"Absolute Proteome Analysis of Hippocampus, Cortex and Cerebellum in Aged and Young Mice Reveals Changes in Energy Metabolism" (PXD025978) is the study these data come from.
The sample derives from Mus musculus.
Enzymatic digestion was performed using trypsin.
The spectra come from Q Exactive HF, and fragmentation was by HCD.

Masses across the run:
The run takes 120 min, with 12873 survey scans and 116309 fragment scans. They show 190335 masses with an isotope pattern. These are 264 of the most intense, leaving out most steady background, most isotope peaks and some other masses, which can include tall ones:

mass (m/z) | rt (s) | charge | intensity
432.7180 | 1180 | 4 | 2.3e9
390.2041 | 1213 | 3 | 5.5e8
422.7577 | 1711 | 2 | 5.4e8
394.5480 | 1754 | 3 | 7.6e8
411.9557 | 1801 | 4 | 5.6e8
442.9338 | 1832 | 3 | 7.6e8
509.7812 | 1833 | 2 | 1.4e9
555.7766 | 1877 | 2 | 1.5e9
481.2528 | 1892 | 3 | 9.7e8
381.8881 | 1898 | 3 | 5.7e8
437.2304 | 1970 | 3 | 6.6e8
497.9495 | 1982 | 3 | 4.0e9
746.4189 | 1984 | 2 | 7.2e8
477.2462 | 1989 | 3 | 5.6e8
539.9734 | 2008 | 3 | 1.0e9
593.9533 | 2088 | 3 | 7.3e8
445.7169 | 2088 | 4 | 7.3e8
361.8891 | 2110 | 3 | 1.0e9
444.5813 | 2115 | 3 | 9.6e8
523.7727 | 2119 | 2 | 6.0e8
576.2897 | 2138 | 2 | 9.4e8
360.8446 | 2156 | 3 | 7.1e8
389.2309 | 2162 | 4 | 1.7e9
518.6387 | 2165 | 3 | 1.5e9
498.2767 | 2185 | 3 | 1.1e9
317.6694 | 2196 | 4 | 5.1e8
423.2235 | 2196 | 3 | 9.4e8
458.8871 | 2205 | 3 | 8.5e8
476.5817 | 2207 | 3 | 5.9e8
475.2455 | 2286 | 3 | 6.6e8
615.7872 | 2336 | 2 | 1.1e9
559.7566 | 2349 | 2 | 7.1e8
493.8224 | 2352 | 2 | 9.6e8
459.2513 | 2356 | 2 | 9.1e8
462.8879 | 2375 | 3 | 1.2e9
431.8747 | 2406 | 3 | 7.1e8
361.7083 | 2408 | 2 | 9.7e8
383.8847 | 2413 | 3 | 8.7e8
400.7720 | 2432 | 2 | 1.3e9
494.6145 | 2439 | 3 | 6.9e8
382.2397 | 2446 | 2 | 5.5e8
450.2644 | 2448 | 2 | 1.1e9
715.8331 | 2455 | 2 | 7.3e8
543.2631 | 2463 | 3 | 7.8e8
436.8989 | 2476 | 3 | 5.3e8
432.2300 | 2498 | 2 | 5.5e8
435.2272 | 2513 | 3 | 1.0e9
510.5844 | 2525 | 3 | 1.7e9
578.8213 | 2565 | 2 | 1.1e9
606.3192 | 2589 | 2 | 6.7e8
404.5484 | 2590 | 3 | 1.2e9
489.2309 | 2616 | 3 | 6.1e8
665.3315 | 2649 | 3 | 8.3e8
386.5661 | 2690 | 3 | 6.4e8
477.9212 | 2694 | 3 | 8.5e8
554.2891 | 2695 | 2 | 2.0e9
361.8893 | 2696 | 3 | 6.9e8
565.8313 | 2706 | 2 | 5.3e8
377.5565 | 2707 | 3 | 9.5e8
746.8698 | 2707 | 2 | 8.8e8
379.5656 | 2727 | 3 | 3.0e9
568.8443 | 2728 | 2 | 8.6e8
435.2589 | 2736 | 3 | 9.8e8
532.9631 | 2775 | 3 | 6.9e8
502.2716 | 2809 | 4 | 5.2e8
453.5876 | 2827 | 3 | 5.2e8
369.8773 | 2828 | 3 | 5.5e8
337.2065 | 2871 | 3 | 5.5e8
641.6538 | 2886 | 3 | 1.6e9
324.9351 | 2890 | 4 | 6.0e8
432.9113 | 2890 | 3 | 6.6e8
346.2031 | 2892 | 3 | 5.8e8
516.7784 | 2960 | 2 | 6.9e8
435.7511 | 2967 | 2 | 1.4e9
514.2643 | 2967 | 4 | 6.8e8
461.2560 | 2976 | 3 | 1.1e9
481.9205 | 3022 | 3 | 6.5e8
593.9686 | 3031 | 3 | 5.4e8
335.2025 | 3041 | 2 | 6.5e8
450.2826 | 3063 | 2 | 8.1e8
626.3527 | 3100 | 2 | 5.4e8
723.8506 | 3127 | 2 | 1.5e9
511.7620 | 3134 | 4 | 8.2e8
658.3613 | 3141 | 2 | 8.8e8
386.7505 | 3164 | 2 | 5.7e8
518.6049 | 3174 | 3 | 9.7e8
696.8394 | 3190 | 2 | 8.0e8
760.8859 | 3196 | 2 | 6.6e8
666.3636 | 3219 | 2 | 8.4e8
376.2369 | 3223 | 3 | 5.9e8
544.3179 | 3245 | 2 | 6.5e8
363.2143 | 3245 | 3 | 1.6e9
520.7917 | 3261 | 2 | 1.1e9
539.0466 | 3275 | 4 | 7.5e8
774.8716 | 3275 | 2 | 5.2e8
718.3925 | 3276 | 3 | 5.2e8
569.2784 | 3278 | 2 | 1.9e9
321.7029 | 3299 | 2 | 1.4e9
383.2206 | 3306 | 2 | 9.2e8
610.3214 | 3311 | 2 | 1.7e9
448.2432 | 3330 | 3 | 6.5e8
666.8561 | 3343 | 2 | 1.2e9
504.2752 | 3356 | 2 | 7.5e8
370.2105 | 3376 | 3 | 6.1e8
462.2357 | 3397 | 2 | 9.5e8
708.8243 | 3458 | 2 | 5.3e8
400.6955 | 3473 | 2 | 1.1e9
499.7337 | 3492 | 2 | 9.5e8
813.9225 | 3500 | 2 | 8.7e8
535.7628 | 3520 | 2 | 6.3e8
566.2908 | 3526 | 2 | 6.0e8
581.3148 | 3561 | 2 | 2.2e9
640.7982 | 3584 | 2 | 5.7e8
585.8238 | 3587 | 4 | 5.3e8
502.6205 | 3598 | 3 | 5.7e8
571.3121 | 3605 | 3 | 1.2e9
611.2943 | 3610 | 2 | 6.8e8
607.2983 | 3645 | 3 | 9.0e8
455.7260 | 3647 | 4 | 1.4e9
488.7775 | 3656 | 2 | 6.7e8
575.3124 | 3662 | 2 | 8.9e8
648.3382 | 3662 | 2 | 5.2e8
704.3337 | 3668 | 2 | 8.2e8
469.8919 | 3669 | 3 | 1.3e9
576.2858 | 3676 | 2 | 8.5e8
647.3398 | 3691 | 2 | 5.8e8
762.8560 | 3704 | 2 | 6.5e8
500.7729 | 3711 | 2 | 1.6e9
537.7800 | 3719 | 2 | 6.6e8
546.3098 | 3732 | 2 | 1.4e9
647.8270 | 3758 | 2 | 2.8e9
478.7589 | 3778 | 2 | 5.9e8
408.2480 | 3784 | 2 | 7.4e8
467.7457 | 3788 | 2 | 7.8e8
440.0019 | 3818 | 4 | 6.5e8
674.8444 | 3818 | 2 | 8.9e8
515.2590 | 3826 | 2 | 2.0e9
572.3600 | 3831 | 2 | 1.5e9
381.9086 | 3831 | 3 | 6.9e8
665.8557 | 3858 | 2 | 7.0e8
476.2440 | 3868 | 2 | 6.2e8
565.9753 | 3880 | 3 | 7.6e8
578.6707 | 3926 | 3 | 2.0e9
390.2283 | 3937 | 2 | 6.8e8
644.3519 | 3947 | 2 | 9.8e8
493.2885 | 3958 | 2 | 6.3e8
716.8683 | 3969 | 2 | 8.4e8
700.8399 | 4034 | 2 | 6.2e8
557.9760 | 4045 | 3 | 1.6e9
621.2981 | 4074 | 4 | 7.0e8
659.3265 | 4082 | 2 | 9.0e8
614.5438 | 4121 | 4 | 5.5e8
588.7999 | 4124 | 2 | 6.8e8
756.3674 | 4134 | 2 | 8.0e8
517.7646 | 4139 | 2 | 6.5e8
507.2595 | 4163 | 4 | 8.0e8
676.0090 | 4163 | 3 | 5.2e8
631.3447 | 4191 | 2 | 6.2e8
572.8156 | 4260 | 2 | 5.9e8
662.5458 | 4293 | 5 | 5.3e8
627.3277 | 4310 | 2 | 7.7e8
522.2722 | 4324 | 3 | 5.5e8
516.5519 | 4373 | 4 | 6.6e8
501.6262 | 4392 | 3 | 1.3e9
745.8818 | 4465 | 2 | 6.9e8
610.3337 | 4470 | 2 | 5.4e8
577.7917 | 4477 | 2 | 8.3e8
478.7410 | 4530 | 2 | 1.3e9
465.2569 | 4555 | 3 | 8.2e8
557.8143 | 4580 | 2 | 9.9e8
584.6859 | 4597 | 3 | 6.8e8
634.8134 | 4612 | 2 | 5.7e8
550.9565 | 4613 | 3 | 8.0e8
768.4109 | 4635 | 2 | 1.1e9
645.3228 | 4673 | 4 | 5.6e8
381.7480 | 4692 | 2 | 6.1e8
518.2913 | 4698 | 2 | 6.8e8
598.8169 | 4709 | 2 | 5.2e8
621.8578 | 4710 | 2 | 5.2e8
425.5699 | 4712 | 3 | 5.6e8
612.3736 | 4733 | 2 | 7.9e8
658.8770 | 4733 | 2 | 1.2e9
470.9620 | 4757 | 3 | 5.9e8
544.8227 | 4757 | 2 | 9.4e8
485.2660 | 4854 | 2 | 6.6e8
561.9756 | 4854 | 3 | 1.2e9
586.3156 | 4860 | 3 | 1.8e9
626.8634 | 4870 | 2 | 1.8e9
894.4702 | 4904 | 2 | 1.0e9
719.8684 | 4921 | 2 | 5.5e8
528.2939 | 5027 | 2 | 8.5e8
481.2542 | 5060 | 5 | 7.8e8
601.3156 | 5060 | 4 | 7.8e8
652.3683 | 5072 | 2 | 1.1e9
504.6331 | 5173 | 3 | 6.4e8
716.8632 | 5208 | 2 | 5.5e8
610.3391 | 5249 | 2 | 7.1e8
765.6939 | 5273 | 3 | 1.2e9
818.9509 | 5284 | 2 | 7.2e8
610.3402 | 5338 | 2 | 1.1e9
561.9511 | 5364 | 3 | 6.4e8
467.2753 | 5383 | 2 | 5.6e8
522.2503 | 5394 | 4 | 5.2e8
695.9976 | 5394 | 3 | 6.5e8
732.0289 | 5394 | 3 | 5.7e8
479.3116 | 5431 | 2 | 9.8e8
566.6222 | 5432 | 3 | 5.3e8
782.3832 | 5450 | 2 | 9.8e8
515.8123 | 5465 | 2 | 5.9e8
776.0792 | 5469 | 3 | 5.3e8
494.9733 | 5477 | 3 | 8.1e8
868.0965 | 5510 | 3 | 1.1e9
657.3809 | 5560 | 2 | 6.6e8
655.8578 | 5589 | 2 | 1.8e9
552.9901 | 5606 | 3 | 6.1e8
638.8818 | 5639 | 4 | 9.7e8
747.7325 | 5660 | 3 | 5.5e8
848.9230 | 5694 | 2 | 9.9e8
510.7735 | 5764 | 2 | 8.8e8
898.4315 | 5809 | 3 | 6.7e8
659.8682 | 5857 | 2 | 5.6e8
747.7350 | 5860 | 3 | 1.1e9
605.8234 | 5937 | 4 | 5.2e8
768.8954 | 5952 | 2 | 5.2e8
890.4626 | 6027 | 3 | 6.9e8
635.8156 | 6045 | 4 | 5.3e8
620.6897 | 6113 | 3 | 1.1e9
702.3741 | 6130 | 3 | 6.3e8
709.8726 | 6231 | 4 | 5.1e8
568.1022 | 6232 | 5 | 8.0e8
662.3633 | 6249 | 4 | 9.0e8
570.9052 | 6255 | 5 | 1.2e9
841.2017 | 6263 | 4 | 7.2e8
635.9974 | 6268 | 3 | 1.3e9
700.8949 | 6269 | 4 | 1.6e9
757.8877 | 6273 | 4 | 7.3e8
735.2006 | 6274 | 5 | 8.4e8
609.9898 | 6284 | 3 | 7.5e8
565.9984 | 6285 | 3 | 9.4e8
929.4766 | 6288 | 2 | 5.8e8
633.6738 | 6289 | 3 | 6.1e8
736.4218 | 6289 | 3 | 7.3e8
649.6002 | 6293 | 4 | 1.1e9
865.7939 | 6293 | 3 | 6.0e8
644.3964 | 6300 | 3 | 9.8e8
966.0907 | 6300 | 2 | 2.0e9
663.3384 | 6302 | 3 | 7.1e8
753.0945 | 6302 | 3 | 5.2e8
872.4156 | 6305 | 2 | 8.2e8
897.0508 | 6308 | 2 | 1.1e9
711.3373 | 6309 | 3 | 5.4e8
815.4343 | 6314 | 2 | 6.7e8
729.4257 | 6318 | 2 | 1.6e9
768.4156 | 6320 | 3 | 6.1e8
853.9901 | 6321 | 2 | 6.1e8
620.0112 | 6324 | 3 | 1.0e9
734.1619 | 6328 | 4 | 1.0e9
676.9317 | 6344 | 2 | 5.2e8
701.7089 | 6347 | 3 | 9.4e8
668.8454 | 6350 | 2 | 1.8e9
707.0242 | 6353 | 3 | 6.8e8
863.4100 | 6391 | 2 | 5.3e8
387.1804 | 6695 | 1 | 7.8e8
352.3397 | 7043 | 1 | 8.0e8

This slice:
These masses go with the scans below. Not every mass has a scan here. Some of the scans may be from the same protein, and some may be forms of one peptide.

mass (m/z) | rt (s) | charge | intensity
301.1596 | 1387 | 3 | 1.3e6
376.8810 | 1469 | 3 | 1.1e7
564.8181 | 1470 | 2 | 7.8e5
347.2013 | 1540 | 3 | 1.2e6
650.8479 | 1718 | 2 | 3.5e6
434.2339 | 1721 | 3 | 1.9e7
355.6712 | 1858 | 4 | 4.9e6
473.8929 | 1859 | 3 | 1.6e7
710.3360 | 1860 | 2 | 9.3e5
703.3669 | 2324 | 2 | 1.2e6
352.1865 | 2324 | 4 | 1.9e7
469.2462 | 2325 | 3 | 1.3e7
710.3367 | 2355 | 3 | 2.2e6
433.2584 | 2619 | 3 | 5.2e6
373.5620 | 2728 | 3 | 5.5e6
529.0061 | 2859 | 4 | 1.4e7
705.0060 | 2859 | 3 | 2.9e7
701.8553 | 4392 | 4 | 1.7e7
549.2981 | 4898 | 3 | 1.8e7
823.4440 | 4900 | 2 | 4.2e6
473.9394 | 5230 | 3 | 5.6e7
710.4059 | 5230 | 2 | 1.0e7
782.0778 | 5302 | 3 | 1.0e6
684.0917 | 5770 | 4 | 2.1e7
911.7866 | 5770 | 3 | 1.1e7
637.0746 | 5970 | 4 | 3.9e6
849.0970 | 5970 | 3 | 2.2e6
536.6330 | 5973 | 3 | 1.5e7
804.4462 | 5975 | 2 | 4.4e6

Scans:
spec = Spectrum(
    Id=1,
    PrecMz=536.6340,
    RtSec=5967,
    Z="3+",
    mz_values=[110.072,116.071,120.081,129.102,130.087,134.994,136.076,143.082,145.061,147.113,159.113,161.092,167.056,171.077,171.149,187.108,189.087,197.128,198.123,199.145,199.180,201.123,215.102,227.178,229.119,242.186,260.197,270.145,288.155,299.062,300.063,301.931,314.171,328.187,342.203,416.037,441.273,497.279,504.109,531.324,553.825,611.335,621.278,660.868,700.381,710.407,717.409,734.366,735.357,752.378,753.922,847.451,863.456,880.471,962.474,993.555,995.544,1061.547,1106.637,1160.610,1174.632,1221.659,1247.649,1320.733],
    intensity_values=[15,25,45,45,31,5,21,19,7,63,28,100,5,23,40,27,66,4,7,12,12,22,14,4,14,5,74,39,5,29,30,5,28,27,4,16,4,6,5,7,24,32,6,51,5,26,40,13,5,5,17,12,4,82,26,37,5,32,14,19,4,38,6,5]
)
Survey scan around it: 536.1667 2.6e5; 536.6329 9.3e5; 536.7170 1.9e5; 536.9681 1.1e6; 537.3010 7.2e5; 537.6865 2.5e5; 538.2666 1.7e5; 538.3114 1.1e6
Leading candidate: TSVVDLLYWRDIK
Confidence: very strong
Protein: Reticulon-4 (Rtn4, Q99P72)
Peak assignments: {"y1": 147.113, "y2": 260.197, "y4": 531.324, "y5": 717.409, "y6": 880.471, "y7": 993.555, "y7²⁺": 497.279, "y8": 1106.637, "y8²⁺": 553.825, "y9": 1221.659, "y9²⁺": 611.335, "y10": 1320.733, "y10²⁺": 660.868, "y11²⁺": 710.407, "y12²⁺": 753.922, "b2": 189.087, "b3": 288.155, "y1-H2O": 129.102, "y1-NH3": 130.087, "y2-H2O": 242.186, "y5-NH3": 700.381, "b2-H2O": 171.077, "b3-H2O": 270.145, "a2": 161.092, "internal SV-CO": 159.113, "internal VV-CO": 171.149, "internal SV": 187.108, "internal VV": 199.145, "internal DL-CO": 201.123, "internal VD": 215.102, "internal DL": 229.119, "internal VVD": 314.171, "internal VDL": 328.187, "internal DLL": 342.203, "internal VDLL": 441.273, "internal YWRD": 621.278, "Y immonium": 136.076}

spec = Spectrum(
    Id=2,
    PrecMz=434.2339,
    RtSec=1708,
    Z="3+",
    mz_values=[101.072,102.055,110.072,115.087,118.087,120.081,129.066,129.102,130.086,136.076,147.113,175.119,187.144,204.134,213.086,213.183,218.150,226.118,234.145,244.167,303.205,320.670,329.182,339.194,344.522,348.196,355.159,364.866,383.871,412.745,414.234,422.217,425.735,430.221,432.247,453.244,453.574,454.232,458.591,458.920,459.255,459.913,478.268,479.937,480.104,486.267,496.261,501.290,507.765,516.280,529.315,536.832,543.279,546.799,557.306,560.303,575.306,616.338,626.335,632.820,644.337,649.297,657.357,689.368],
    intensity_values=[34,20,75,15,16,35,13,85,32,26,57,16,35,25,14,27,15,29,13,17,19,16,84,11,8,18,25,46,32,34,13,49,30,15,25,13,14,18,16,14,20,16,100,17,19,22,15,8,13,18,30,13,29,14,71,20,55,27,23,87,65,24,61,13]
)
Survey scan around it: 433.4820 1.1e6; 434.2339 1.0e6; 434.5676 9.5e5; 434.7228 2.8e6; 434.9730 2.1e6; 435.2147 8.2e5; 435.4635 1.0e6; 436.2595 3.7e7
Leading candidate: ERLSASPQEVGK
Confidence: very strong
Protein: Reticulon-4 (Rtn4, Q99P72)
Peak assignments: {"y1": 147.113, "y2": 204.134, "y3": 303.205, "y4": 432.247, "y5": 560.303, "y6": 657.357, "y6²⁺": 329.182, "b4": 486.267, "b5": 557.306, "b6": 644.337, "y1-H2O": 129.102, "y1-NH3": 130.086, "y4-H2O": 414.234, "y5-NH3": 543.279, "y6-NH3²⁺": 320.670, "a1": 102.055, "a6": 616.338, "internal PQE": 355.159, "internal PQEV": 454.232, "Q immonium": 101.072}

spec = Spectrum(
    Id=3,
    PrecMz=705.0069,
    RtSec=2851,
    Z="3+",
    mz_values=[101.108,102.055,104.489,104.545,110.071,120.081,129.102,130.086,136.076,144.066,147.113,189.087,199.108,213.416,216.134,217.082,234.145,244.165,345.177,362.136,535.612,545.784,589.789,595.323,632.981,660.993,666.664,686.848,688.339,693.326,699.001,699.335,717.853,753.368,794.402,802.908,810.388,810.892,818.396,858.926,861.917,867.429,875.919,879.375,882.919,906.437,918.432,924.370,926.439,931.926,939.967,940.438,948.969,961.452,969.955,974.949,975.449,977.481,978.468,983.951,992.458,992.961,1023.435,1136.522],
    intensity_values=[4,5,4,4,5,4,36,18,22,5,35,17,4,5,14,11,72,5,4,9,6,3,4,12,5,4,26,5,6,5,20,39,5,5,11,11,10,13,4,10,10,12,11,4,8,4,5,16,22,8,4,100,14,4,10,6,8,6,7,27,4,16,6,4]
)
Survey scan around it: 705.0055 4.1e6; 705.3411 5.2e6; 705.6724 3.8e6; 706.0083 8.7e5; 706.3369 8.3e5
Leading candidate: DTYEGSRDVLAARANMESK
Confidence: very strong
Protein: Reticulon-4 (Rtn4, Q99P72)
Peak assignments: {"y1": 147.113, "y2": 234.145, "y8": 906.437, "y9": 977.481, "y10²⁺": 545.784, "y11²⁺": 595.323, "y15²⁺": 802.908, "y16²⁺": 867.429, "y17²⁺": 948.969, "y17³⁺": 632.981, "y18³⁺": 666.664, "b2": 217.082, "b8": 924.370, "b9": 1023.435, "b10": 1136.522, "b13²⁺": 717.853, "b14²⁺": 753.368, "b15²⁺": 810.388, "b16²⁺": 875.919, "b17²⁺": 940.438, "b18²⁺": 983.951, "y1-H2O": 129.102, "y1-NH3": 130.086, "y2-H2O": 216.134, "y3-H2O": 345.177, "y7-NH3": 818.396, "y15-NH3²⁺": 794.402, "y16-NH3²⁺": 858.926, "y17-H2O²⁺": 939.967, "b3-H2O": 362.136, "b17-NH3²⁺": 931.926, "b18-H2O²⁺": 974.949, "b18-NH3²⁺": 975.449, "a2": 189.087, "precursor-H2O³⁺": 699.001, "precursor-NH3³⁺": 699.335, "K immonium": 101.108, "E immonium": 102.055, "Y immonium": 136.076, "b15²⁺ isotope": 810.892}

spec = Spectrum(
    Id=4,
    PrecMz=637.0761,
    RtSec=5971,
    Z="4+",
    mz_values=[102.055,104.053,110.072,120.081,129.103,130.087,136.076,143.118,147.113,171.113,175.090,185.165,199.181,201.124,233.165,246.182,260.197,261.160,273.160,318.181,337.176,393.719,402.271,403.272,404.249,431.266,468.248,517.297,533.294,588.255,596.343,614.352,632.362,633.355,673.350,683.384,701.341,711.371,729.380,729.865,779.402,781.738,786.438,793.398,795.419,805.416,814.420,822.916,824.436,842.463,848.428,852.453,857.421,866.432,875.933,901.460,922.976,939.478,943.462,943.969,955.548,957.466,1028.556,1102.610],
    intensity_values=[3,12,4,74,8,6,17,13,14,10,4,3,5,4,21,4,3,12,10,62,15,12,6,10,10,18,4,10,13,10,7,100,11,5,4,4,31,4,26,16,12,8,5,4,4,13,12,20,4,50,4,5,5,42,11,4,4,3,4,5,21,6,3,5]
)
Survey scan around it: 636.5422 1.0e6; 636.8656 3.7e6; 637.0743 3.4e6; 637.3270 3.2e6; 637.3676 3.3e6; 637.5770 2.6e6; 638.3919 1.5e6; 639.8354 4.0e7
Leading candidate: MANRDLLSSVSREFSGYVESGLK
Confidence: very strong
Protein: Annexin A7 (Anxa7, Q07076)
Peak assignments: {"y1": 147.113, "y2": 260.197, "y4": 404.249, "y5": 533.294, "y6": 632.362, "y7": 795.419, "y8": 852.453, "y9": 939.478, "y13²⁺": 729.865, "y14²⁺": 779.402, "y15²⁺": 822.916, "y16²⁺": 866.432, "y17²⁺": 922.976, "y21³⁺": 781.738, "y22³⁺": 805.416, "b5": 588.255, "b6": 701.341, "b7": 814.420, "b8": 901.460, "b16²⁺": 875.933, "b17²⁺": 957.466, "y1-H2O": 129.103, "y1-NH3": 130.087, "y6-H2O": 614.352, "y16-H2O²⁺": 857.421, "a2": 175.090, "a6": 673.350, "internal GL-CO": 143.118, "internal GL": 171.113, "internal LS": 201.124, "E immonium": 102.055, "M immonium": 104.053, "F immonium": 120.081, "Y immonium": 136.076}

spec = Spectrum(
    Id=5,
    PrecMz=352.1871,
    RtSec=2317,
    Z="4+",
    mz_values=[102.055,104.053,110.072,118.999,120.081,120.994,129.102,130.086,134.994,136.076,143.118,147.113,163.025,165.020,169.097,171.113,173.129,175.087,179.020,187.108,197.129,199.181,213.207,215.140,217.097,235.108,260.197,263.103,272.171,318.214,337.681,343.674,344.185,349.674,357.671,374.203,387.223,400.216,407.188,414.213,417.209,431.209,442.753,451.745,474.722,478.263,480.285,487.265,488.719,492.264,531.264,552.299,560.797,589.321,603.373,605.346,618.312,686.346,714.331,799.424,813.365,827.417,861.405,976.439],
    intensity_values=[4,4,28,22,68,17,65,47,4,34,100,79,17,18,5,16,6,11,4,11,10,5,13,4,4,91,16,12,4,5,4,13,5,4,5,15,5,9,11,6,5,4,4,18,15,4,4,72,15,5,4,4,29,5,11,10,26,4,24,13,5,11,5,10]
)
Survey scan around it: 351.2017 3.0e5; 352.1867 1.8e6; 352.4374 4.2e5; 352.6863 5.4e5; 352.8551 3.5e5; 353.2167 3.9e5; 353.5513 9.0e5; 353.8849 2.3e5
Leading candidate: AVDFAERHGYIK
Confidence: very strong
Protein: Large ribosomal subunit protein uL2 (Rpl8, P62918)
Peak assignments: {"y1": 147.113, "y2": 260.197, "y4": 480.285, "y6²⁺": 387.223, "y7²⁺": 451.745, "y8²⁺": 487.265, "y9²⁺": 560.797, "y9³⁺": 374.203, "y10²⁺": 618.312, "b2": 171.113, "y1-H2O": 129.102, "y1-NH3": 130.086, "y8-H2O²⁺": 478.263, "a2": 143.118, "internal DF-CO": 235.108, "internal DF": 263.103, "E immonium": 102.055, "H immonium": 110.072, "F immonium": 120.081, "Y immonium": 136.076}

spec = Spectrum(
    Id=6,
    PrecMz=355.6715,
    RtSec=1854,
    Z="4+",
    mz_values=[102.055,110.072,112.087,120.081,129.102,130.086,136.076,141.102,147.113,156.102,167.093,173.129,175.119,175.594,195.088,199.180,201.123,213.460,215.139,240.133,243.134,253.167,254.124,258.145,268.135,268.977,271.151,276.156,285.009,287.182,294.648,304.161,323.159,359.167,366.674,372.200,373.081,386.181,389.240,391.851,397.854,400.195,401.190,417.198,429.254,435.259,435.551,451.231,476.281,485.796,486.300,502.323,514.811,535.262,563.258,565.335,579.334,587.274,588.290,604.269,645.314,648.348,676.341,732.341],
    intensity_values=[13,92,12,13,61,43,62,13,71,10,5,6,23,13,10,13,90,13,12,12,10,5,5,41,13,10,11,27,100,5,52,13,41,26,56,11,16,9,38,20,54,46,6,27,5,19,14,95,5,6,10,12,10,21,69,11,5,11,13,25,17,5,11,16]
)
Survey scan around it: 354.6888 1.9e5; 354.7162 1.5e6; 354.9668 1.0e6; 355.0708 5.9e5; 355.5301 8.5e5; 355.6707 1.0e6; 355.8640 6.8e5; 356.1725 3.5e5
Leading candidate: DIRSDTSGHFER
Confidence: very strong
Protein: Annexin A7 (Anxa7, Q07076)
Peak assignments: {"y1": 175.119, "y2": 304.161, "y3": 451.231, "y4": 588.290, "y4²⁺": 294.648, "y5": 645.314, "y5²⁺": 323.159, "y6": 732.341, "y6²⁺": 366.674, "y7²⁺": 417.198, "y10³⁺": 397.854, "y11³⁺": 435.551, "b5": 587.274, "a2": 201.123, "internal RSD": 359.167, "E immonium": 102.055, "H immonium": 110.072, "R-NH3 immonium": 112.087, "F immonium": 120.081}

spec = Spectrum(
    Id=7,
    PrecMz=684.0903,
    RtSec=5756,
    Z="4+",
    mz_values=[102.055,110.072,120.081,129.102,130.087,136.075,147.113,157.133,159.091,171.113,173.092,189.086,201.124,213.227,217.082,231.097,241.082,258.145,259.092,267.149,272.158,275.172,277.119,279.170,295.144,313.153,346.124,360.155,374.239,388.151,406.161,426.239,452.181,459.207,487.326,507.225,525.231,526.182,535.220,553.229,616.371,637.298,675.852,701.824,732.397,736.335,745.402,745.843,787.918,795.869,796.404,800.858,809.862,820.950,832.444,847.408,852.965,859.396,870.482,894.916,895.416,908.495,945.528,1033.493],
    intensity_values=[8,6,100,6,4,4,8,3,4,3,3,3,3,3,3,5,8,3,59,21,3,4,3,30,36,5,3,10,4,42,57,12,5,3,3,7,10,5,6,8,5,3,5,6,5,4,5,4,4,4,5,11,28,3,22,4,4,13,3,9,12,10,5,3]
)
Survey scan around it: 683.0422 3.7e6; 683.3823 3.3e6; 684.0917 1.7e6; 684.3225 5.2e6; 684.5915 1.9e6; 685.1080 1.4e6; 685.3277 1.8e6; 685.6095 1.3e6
Leading candidate: SDEGHPFRAYLESEVAISEELVQK
Confidence: very strong
Protein: Reticulon-4 (Rtn4, Q99P72)
Peak assignments: {"y1": 147.113, "y2": 275.172, "y3": 374.239, "y4": 487.326, "y5": 616.371, "y6": 745.402, "y7": 832.444, "y8": 945.528, "b11²⁺": 637.298, "b12²⁺": 701.824, "b14²⁺": 809.862, "b15²⁺": 859.396, "b16²⁺": 894.916, "y1-H2O": 129.102, "y1-NH3": 130.087, "y2-NH3": 258.145, "b13-H2O²⁺": 736.335, "b14-H2O²⁺": 800.858, "internal ESE": 346.124, "internal LESE": 459.207, "E immonium": 102.055, "H immonium": 110.072, "F immonium": 120.081, "Y immonium": 136.075, "b16²⁺ isotope": 895.416}

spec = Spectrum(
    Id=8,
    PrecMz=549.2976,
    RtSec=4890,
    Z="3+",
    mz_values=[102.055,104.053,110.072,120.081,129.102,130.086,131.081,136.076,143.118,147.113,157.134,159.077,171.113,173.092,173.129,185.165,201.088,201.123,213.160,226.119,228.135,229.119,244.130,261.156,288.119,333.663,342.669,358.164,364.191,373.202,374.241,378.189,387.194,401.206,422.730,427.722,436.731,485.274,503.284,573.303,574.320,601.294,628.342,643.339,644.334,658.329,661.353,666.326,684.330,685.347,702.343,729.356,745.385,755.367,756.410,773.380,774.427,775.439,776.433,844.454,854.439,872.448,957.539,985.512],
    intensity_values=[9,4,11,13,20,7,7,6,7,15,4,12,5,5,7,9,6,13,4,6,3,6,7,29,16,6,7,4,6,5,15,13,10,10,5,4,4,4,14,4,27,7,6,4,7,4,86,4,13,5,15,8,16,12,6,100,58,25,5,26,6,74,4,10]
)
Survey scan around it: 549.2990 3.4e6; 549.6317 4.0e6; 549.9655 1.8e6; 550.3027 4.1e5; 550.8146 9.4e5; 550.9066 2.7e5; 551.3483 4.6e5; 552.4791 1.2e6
Leading candidate: EDRSLTAVLSAELNK
Confidence: very strong
Protein: Reticulon-4 (Rtn4, Q99P72)
Peak assignments: {"y1": 147.113, "y2": 261.156, "y2²⁺": 131.081, "y3": 374.241, "y4": 503.284, "y5": 574.320, "y6": 661.353, "b5": 601.294, "b6": 702.343, "b7": 773.380, "b7²⁺": 387.194, "b8": 872.448, "b8²⁺": 436.731, "y1-H2O": 129.102, "y1-NH3": 130.086, "y2-NH3": 244.130, "y4-H2O": 485.274, "y6-H2O": 643.339, "b6-H2O": 684.330, "b6-H2O²⁺": 342.669, "b7-H2O": 755.367, "b7-H2O²⁺": 378.189, "b8-H2O": 854.439, "b8-H2O²⁺": 427.722, "a1": 102.055, "a5": 573.303, "a7": 745.385, "a8": 844.454, "internal AV-CO": 143.118, "internal SA": 159.077, "internal AV": 171.113, "internal TA": 173.092, "internal SL-CO": 173.129, "internal VL-CO": 185.165, "internal AE": 201.088, "internal SL": 201.123, "internal VL": 213.160, "internal LN": 228.135, "internal SAE": 288.119, "internal LSAE": 401.206}

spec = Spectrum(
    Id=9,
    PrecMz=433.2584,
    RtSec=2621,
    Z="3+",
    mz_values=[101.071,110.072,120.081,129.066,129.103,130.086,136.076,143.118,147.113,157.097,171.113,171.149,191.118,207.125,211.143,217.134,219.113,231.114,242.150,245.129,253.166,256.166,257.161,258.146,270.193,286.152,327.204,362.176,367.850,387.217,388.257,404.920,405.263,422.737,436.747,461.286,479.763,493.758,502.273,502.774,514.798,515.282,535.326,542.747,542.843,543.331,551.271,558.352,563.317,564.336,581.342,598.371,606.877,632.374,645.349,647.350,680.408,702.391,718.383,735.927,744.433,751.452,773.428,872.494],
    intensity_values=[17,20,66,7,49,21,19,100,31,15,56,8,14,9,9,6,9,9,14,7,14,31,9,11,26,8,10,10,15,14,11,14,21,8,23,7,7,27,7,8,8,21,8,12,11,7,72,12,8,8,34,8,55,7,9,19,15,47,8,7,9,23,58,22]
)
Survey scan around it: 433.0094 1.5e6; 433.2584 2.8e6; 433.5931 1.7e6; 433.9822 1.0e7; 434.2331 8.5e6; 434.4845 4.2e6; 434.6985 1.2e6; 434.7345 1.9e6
Leading candidate: AVVGVVAGGGRIDK
Confidence: very strong
Protein: Large ribosomal subunit protein uL2 (Rpl8, P62918)
Peak assignments: {"y1": 147.113, "y7": 702.391, "y8": 773.428, "y8²⁺": 387.217, "y9": 872.494, "y9²⁺": 436.747, "y11²⁺": 514.798, "y12²⁺": 564.336, "b2": 171.113, "b4": 327.204, "y1-H2O": 129.103, "y1-NH3": 130.086, "y4-H2O²⁺": 257.161, "a2": 143.118, "internal VVG": 256.166}

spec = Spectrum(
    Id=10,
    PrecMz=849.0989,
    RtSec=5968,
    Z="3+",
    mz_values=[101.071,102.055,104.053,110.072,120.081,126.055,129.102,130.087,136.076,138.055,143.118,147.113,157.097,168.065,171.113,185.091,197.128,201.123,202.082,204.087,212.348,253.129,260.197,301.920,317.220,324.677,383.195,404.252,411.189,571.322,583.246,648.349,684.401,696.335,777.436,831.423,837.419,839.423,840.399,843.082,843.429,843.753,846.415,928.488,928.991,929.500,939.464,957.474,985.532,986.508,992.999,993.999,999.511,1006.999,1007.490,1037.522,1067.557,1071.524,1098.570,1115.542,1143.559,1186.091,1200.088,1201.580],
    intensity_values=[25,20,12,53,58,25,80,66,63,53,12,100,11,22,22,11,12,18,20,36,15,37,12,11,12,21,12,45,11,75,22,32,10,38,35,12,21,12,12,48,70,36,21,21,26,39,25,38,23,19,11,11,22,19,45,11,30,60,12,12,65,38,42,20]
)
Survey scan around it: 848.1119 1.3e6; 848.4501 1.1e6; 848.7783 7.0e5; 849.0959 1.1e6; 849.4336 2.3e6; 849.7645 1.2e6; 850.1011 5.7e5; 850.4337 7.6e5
The same neutral mass as scan 4, in a different charge state and at about the same time. The peaks in common include scan 4's b17²⁺, y1, y2 and y4.
Leading candidate: MANRDLLSSVSREFSGYVESGLK
Confidence: strong
Protein: Annexin A7 (Anxa7, Q07076)
Peak assignments: {"y1": 147.113, "y2": 260.197, "y3": 317.220, "y4": 404.252, "b17²⁺": 957.474, "b18²⁺": 1006.999, "b19²⁺": 1071.524, "b21²⁺": 1143.559, "b22²⁺": 1200.088, "y1-H2O": 129.102, "y1-NH3": 130.087, "precursor-H2O³⁺": 843.082, "precursor-NH3³⁺": 843.429, "E immonium": 102.055, "M immonium": 104.053, "F immonium": 120.081, "Y immonium": 136.076}

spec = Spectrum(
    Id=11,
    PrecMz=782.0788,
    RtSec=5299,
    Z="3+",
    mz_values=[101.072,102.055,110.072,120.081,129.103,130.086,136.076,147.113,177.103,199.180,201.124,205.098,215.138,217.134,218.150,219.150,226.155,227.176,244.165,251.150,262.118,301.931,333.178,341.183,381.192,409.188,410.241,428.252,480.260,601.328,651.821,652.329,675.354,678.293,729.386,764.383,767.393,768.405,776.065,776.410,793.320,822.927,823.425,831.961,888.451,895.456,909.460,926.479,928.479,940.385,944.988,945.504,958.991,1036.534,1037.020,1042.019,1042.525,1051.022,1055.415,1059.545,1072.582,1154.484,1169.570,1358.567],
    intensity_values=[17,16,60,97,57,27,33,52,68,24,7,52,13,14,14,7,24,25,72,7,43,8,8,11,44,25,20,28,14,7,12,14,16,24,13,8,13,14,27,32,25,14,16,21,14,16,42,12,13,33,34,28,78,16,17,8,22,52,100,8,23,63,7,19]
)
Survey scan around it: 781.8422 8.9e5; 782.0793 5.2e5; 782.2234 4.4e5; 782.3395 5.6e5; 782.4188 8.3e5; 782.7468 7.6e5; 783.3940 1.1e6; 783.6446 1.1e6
Leading candidate: no peptide assigned

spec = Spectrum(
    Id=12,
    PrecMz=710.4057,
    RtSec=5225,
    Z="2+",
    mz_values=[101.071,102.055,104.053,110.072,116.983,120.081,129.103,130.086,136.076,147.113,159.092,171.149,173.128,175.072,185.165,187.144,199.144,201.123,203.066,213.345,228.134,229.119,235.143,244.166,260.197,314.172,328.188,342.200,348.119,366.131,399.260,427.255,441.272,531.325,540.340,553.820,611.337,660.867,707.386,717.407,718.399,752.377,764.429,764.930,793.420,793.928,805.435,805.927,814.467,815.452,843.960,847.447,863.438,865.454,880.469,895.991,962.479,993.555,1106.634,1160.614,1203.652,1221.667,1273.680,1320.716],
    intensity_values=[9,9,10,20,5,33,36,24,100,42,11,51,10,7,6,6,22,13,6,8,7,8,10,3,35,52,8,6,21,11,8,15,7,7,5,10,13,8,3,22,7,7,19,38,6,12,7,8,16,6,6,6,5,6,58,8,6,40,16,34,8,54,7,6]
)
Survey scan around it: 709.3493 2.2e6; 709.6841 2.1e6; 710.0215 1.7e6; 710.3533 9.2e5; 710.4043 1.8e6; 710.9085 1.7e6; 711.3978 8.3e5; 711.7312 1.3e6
Against scan 1, this peptide measures about 188.08 Da lighter. Shared peaks include scan 1's y5, y6, y7, y8, y8²⁺, y9, y9²⁺ and y10²⁺.
Leading candidate: VVDLLYWRDIK
Confidence: very strong
Protein: Reticulon-4 (Rtn4, Q99P72)
Peak assignments: {"y1": 147.113, "y2": 260.197, "y4": 531.325, "y5": 717.407, "y6": 880.469, "y7": 993.555, "y8": 1106.634, "y8²⁺": 553.820, "y9": 1221.667, "y9²⁺": 611.337, "y10²⁺": 660.867, "b2": 199.144, "b3": 314.172, "b4": 427.255, "b5": 540.340, "b9": 1160.614, "y1-H2O": 129.103, "y1-NH3": 130.086, "y6-NH3": 863.438, "y9-H2O": 1203.652, "a2": 171.149, "a4": 399.260, "internal DL-CO": 201.123, "internal DL": 229.119, "internal VDL": 328.188, "internal VDLL": 441.272, "Y immonium": 136.076, "W immonium": 159.092}

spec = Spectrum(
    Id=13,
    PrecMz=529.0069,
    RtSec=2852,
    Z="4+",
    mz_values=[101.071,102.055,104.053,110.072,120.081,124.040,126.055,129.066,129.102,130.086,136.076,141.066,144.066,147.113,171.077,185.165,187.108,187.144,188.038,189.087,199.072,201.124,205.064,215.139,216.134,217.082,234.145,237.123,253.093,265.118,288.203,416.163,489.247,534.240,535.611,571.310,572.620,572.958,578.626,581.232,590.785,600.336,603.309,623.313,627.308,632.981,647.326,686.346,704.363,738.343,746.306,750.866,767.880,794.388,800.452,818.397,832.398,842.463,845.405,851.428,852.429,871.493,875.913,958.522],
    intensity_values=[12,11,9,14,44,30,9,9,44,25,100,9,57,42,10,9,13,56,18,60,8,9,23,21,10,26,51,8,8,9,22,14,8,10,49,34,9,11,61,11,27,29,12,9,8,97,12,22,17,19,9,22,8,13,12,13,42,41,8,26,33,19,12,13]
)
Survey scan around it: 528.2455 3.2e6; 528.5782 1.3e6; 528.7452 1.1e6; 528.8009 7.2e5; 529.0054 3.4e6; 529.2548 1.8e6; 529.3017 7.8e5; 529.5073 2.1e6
Same neutral mass as scan 3, at another charge and at about the same time. Recurring here: that scan's b2, b16²⁺, y1, y2 and y17³⁺.
Leading candidate: DTYEGSRDVLAARANMESK
Confidence: strong
Protein: Reticulon-4 (Rtn4, Q99P72)
Peak assignments: {"y1": 147.113, "y2": 234.145, "y9²⁺": 489.247, "y15³⁺": 535.611, "y16³⁺": 578.626, "y17³⁺": 632.981, "b2": 217.082, "b16²⁺": 875.913, "y1-H2O": 129.102, "y1-NH3": 130.086, "y2-H2O": 216.134, "b2-H2O": 199.072, "a2": 189.087, "E immonium": 102.055, "M immonium": 104.053, "Y immonium": 136.076}

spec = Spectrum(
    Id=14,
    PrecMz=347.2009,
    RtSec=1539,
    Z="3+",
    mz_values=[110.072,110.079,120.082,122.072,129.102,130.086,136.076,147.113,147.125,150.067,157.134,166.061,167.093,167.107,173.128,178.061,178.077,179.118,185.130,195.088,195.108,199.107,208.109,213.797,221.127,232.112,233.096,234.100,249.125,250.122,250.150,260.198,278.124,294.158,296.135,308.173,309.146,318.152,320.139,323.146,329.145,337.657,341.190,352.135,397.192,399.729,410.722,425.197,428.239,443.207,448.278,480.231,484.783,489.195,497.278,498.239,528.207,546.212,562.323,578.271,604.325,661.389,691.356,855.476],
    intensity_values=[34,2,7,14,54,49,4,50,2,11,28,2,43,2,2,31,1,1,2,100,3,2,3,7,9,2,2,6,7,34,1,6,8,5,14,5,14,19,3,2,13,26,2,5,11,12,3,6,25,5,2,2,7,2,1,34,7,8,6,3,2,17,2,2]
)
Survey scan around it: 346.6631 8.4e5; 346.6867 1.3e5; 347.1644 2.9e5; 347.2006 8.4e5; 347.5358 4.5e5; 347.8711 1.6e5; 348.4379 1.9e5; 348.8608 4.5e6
Leading candidate: ALGHVNSTIK
Confidence: very strong
Protein: Reticulon-4 (Rtn4, Q99P72)
Peak assignments: {"y1": 147.113, "y2": 260.198, "y4": 448.278, "y5": 562.323, "y6": 661.389, "y7²⁺": 399.729, "y8": 855.476, "y8²⁺": 428.239, "y9²⁺": 484.783, "b2": 185.130, "y1-H2O": 129.102, "y1-NH3": 130.086, "a2": 157.134, "internal GHV": 294.158, "internal LGH": 308.173, "H immonium": 110.072}

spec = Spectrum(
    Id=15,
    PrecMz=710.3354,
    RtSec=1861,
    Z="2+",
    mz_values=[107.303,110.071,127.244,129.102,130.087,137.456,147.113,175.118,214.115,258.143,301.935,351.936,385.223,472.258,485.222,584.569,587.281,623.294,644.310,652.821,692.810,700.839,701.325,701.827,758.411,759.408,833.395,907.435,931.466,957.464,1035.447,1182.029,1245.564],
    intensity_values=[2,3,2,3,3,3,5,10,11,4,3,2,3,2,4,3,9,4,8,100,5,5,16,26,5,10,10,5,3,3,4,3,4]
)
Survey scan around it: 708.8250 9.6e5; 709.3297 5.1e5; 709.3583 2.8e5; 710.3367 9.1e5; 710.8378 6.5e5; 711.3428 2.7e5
Leading candidate: DIRSDTSGHFER
Confidence: very strong
Protein: Annexin A7 (Anxa7, Q07076)
Peak assignments: {"y1": 175.118, "y7": 833.395, "y9": 1035.447, "y11²⁺": 652.821, "b3": 385.223, "b4": 472.258, "b5": 587.281, "b9²⁺": 485.222, "b11": 1245.564, "y11-NH3²⁺": 644.310, "precursor-H2O²⁺": 701.325, "precursor-NH3²⁺": 701.827, "H immonium": 110.071}

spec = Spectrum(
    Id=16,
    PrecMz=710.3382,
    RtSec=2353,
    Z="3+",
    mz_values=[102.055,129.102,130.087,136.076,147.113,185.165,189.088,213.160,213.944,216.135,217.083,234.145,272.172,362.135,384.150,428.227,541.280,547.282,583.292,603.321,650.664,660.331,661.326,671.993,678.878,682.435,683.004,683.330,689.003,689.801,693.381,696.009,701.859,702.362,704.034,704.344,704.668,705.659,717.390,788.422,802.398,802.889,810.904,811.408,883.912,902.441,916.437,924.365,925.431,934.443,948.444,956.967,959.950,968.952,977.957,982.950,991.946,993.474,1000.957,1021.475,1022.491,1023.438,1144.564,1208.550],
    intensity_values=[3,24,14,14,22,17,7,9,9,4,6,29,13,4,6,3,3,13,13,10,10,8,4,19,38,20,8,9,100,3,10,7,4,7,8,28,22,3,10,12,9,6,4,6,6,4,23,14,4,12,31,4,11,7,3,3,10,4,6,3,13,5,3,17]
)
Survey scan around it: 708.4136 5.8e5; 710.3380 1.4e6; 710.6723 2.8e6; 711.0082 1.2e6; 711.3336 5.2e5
Compared with scan 3, the neutral mass is about 15.99 Da heavier. Recurring here: scan 3's b2, b8, b9, y1 and y2. Shifted by that mass, divided by the ion's charge: scan 3's b16²⁺ to 883.912, b17²⁺ to 948.444, b18²⁺ to 991.946, y9 to 993.474, y11²⁺ to 603.321.
Leading candidate: DTYEGSRDVLAARANM(ox)ESK
Confidence: strong
Protein: Reticulon-4 (Rtn4, Q99P72)
Peak assignments: {"y1": 147.113, "y2": 234.145, "y9": 993.474, "y11²⁺": 603.321, "y15²⁺": 810.904, "y17²⁺": 956.967, "y18³⁺": 671.993, "b2": 217.083, "b8": 924.365, "b9": 1023.438, "b16²⁺": 883.912, "b17²⁺": 948.444, "b18²⁺": 991.946, "y1-H2O": 129.102, "y1-NH3": 130.087, "y2-H2O": 216.135, "y15-NH3²⁺": 802.398, "b3-H2O": 362.135, "b18-H2O²⁺": 982.950, "a2": 189.088, "precursor-CH4SO³⁺": 689.003, "precursor-H2O³⁺": 704.344, "precursor-NH3³⁺": 704.668, "E immonium": 102.055, "Y immonium": 136.076, "y15²⁺ isotope": 811.408}

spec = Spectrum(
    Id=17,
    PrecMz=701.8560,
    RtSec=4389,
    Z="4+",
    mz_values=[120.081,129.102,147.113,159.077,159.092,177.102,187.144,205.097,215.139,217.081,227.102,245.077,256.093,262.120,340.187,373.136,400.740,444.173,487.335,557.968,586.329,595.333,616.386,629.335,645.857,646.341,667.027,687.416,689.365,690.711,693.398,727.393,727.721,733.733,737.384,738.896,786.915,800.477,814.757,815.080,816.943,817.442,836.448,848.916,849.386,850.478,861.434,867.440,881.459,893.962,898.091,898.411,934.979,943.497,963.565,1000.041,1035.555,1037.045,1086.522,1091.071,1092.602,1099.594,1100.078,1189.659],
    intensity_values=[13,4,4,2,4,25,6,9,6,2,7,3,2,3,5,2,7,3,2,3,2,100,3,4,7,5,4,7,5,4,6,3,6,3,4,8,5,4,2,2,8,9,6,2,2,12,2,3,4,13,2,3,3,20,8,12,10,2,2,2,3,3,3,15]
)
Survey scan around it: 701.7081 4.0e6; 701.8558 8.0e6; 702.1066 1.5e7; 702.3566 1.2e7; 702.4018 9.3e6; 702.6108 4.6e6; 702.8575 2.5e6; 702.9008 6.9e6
Leading candidate: GFGTDEQAIVDVVSNRSNDQRQQIK
Confidence: very strong
Protein: Annexin A7 (Anxa7, Q07076)
Peak assignments: {"y1": 147.113, "y6": 800.477, "y6²⁺": 400.740, "y12²⁺": 737.384, "y13²⁺": 786.915, "y14²⁺": 836.448, "y14³⁺": 557.968, "y15²⁺": 893.962, "y16²⁺": 943.497, "y16³⁺": 629.335, "y17²⁺": 1000.041, "y17³⁺": 667.027, "y18²⁺": 1035.555, "y18³⁺": 690.711, "y19²⁺": 1099.594, "y21³⁺": 814.757, "y23³⁺": 867.440, "b2": 205.097, "b3": 262.120, "y1-H2O": 129.102, "y16-NH3²⁺": 934.979, "y19-NH3²⁺": 1091.071, "a2": 177.102, "internal DEQ": 373.136, "internal DEQA": 444.173, "F immonium": 120.081}

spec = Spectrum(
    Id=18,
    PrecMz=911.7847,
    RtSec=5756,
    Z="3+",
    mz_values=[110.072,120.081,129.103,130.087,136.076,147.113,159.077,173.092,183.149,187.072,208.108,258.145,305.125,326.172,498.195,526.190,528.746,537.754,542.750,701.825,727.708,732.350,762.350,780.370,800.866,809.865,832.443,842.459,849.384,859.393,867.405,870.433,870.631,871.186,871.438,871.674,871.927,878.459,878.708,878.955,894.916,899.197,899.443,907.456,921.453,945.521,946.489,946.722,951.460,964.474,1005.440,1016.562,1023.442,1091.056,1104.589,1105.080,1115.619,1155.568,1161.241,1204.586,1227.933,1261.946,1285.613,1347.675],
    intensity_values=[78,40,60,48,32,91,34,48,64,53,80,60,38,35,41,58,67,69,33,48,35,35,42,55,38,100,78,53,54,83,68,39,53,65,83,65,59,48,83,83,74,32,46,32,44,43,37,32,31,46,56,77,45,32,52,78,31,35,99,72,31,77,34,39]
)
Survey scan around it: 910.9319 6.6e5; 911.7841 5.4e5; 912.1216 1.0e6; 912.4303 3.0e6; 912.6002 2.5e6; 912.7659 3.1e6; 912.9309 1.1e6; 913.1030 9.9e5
Same neutral mass as scan 7, in a different charge state and at about the same time. Shared peaks include that scan's b12²⁺, b14²⁺, b15²⁺, b16²⁺, y1, y7 and y8.
Leading candidate: SDEGHPFRAYLESEVAISEELVQK
Confidence: strong
Protein: Reticulon-4 (Rtn4, Q99P72)
Peak assignments: {"y1": 147.113, "y7": 832.443, "y8": 945.521, "y9": 1016.562, "y10": 1115.619, "y19²⁺": 1104.589, "b5": 526.190, "b12²⁺": 701.825, "b14²⁺": 809.865, "b15²⁺": 859.393, "b16²⁺": 894.916, "b17²⁺": 951.460, "y1-H2O": 129.103, "y1-NH3": 130.087, "y2-NH3": 258.145, "b14-H2O²⁺": 800.866, "b23-NH3²⁺": 1285.613, "a5": 498.195, "H immonium": 110.072, "F immonium": 120.081, "Y immonium": 136.076}

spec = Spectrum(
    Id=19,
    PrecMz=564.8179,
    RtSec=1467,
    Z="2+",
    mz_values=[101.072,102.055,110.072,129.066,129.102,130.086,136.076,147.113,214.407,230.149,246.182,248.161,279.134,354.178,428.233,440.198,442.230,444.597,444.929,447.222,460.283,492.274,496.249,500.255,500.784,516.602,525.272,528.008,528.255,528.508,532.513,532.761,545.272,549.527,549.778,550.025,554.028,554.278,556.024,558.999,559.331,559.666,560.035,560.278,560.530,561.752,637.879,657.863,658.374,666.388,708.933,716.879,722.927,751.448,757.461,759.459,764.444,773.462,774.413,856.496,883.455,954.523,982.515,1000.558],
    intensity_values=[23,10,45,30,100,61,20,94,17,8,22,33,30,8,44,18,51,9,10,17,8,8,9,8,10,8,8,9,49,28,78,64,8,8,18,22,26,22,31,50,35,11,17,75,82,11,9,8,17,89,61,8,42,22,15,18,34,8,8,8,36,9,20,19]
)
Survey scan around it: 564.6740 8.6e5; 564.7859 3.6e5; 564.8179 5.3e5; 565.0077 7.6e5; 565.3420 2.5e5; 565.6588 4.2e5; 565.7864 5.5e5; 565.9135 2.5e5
Leading candidate: GAGSVFRAHVK
Confidence: strong
Protein: Large ribosomal subunit protein uL2 (Rpl8, P62918)
Peak assignments: {"y1": 147.113, "y2": 246.182, "y9": 1000.558, "y9²⁺": 500.784, "b2": 129.066, "b9": 883.455, "b9²⁺": 442.230, "b10": 982.515, "y1-H2O": 129.102, "y1-NH3": 130.086, "y9-NH3²⁺": 492.274, "b5-H2O": 354.178, "a2": 101.072, "a10": 954.523, "H immonium": 110.072}

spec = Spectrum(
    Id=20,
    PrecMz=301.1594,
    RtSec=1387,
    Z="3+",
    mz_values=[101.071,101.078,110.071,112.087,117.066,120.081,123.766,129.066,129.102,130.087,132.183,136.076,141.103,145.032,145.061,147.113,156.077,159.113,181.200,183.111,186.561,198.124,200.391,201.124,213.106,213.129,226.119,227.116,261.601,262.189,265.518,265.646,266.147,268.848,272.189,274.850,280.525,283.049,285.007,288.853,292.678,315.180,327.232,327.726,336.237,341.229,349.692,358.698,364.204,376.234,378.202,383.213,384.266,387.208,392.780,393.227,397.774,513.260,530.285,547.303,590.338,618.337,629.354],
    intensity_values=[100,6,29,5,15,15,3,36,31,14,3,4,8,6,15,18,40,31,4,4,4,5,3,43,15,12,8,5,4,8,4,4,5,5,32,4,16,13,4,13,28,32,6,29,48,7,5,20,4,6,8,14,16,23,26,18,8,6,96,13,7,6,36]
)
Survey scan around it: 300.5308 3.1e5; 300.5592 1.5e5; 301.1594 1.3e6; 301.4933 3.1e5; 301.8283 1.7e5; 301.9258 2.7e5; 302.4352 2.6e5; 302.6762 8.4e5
Leading candidate: GAGSVFRAH
Confidence: very strong
Protein: Large ribosomal subunit protein uL2 (Rpl8, P62918)
Peak assignments: {"y1": 156.077, "y2": 227.116, "y3": 383.213, "y4": 530.285, "y4²⁺": 265.646, "y5": 629.354, "y5²⁺": 315.180, "y6²⁺": 358.698, "y7²⁺": 387.208, "b2": 129.066, "y4-NH3": 513.260, "y6-H2O²⁺": 349.692, "y7-H2O²⁺": 378.202, "a2": 101.071, "internal GS-CO": 117.066, "internal GS": 145.061, "H immonium": 110.071, "R-NH3 immonium": 112.087, "F immonium": 120.081}

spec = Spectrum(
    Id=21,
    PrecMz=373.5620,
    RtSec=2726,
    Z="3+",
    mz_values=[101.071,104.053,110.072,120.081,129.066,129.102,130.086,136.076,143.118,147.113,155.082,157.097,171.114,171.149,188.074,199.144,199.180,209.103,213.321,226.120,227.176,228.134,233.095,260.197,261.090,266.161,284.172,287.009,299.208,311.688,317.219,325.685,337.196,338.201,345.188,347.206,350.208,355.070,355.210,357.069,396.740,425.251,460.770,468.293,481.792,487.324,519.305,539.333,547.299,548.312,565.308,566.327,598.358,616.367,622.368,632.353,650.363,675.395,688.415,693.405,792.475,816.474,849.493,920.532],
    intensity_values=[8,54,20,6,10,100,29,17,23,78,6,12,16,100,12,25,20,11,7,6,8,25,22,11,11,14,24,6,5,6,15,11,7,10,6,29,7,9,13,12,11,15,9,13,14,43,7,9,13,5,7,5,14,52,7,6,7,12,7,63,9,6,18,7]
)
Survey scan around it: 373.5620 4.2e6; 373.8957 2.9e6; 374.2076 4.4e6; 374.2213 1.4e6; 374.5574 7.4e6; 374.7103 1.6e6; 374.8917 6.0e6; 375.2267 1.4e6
Leading candidate: no peptide assigned

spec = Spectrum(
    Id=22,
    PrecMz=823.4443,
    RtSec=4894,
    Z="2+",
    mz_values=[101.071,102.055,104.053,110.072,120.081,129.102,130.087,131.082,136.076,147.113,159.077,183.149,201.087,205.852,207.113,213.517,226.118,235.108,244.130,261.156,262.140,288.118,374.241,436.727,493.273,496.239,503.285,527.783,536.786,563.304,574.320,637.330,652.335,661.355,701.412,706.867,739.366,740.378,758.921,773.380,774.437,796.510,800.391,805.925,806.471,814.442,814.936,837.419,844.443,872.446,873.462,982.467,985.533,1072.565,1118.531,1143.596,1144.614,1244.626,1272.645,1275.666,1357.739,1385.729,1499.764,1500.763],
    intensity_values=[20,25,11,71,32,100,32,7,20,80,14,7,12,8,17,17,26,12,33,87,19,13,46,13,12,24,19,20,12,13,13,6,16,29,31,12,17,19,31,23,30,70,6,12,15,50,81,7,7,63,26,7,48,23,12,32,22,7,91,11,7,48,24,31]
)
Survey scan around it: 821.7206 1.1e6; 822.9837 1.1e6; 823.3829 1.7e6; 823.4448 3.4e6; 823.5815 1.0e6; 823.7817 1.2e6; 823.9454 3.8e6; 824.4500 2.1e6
The same neutral mass as scan 8, in a different charge state and at about the same time. Recurring here: scan 8's b8, b8²⁺, y1, y2, y3, y4, y5 and y6.
Leading candidate: EDRSLTAVLSAELNK
Confidence: very strong
Protein: Reticulon-4 (Rtn4, Q99P72)
Peak assignments: {"y1": 147.113, "y2": 261.156, "y3": 374.241, "y4": 503.285, "y5": 574.320, "y6": 661.355, "y7": 774.437, "y13²⁺": 701.412, "y14²⁺": 758.921, "b7": 773.380, "b8": 872.446, "b8²⁺": 436.727, "b9": 985.533, "b9²⁺": 493.273, "b10": 1072.565, "b10²⁺": 536.786, "b11": 1143.596, "b12": 1272.645, "b13": 1385.729, "b14": 1499.764, "y1-H2O": 129.102, "y1-NH3": 130.087, "y2-NH3": 244.130, "b10-H2O²⁺": 527.783, "b11-H2O²⁺": 563.304, "a1": 102.055, "a13": 1357.739, "precursor-H2O²⁺": 814.442, "precursor-NH3²⁺": 814.936, "internal SA-CO": 131.082, "internal SA": 159.077, "internal AE": 201.087, "internal SAE": 288.118, "b14 isotope": 1500.763}

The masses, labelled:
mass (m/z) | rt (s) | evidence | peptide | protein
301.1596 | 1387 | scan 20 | GAGSVFRAH | Rpl8
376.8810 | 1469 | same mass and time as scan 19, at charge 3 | GAGSVFRAHVK | Rpl8
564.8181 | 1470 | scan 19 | GAGSVFRAHVK | Rpl8
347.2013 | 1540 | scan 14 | ALGHVNSTIK | Rtn4
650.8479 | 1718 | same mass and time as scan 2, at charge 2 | ERLSASPQEVGK | Rtn4
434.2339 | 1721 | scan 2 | ERLSASPQEVGK | Rtn4
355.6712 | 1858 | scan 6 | DIRSDTSGHFER | Anxa7
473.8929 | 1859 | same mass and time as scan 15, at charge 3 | DIRSDTSGHFER | Anxa7
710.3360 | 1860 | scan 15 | DIRSDTSGHFER | Anxa7
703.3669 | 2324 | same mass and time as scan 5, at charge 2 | AVDFAERHGYIK | Rpl8
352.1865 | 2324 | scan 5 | AVDFAERHGYIK | Rpl8
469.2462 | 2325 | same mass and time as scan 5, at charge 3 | AVDFAERHGYIK | Rpl8
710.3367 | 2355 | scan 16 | DTYEGSRDVLAARANM(ox)ESK | Rtn4
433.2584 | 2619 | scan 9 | AVVGVVAGGGRIDK | Rpl8
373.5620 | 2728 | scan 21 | not assigned | -
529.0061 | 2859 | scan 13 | DTYEGSRDVLAARANMESK | Rtn4
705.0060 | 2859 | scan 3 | DTYEGSRDVLAARANMESK | Rtn4
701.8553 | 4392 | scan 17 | GFGTDEQAIVDVVSNRSNDQRQQIK | Anxa7
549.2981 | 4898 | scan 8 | EDRSLTAVLSAELNK | Rtn4
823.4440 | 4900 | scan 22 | EDRSLTAVLSAELNK | Rtn4
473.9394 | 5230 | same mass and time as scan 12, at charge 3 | VVDLLYWRDIK | Rtn4
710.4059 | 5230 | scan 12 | VVDLLYWRDIK | Rtn4
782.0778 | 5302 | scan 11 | not assigned | -
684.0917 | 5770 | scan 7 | SDEGHPFRAYLESEVAISEELVQK | Rtn4
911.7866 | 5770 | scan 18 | SDEGHPFRAYLESEVAISEELVQK | Rtn4
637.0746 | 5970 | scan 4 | MANRDLLSSVSREFSGYVESGLK | Anxa7
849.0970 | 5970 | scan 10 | MANRDLLSSVSREFSGYVESGLK | Anxa7
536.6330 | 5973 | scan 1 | TSVVDLLYWRDIK | Rtn4
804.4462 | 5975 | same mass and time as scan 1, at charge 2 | TSVVDLLYWRDIK | Rtn4

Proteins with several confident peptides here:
- Scans 1, 2, 3, 7, 8, 12, 13, 14, 16, 18 and 22: 7 peptides of Reticulon-4 (Rtn4, Q99P72). These scans cover residues 381-399, 763-774, 958-985, 1037-1060 and 1065-1074 of its 1162 residues.
- Scans 4, 6, 10, 15 and 17: 3 peptides of Annexin A7 (Anxa7, Q07076). These scans cover residues 175-199, 285-296 and 361-383 of its 463 residues.
- Scans 5, 9, 19 and 20: 4 peptides of Large ribosomal subunit protein uL2 (Rpl8, P62918). These scans cover residues 11-21, 31-42 and 164-177 of its 257 residues.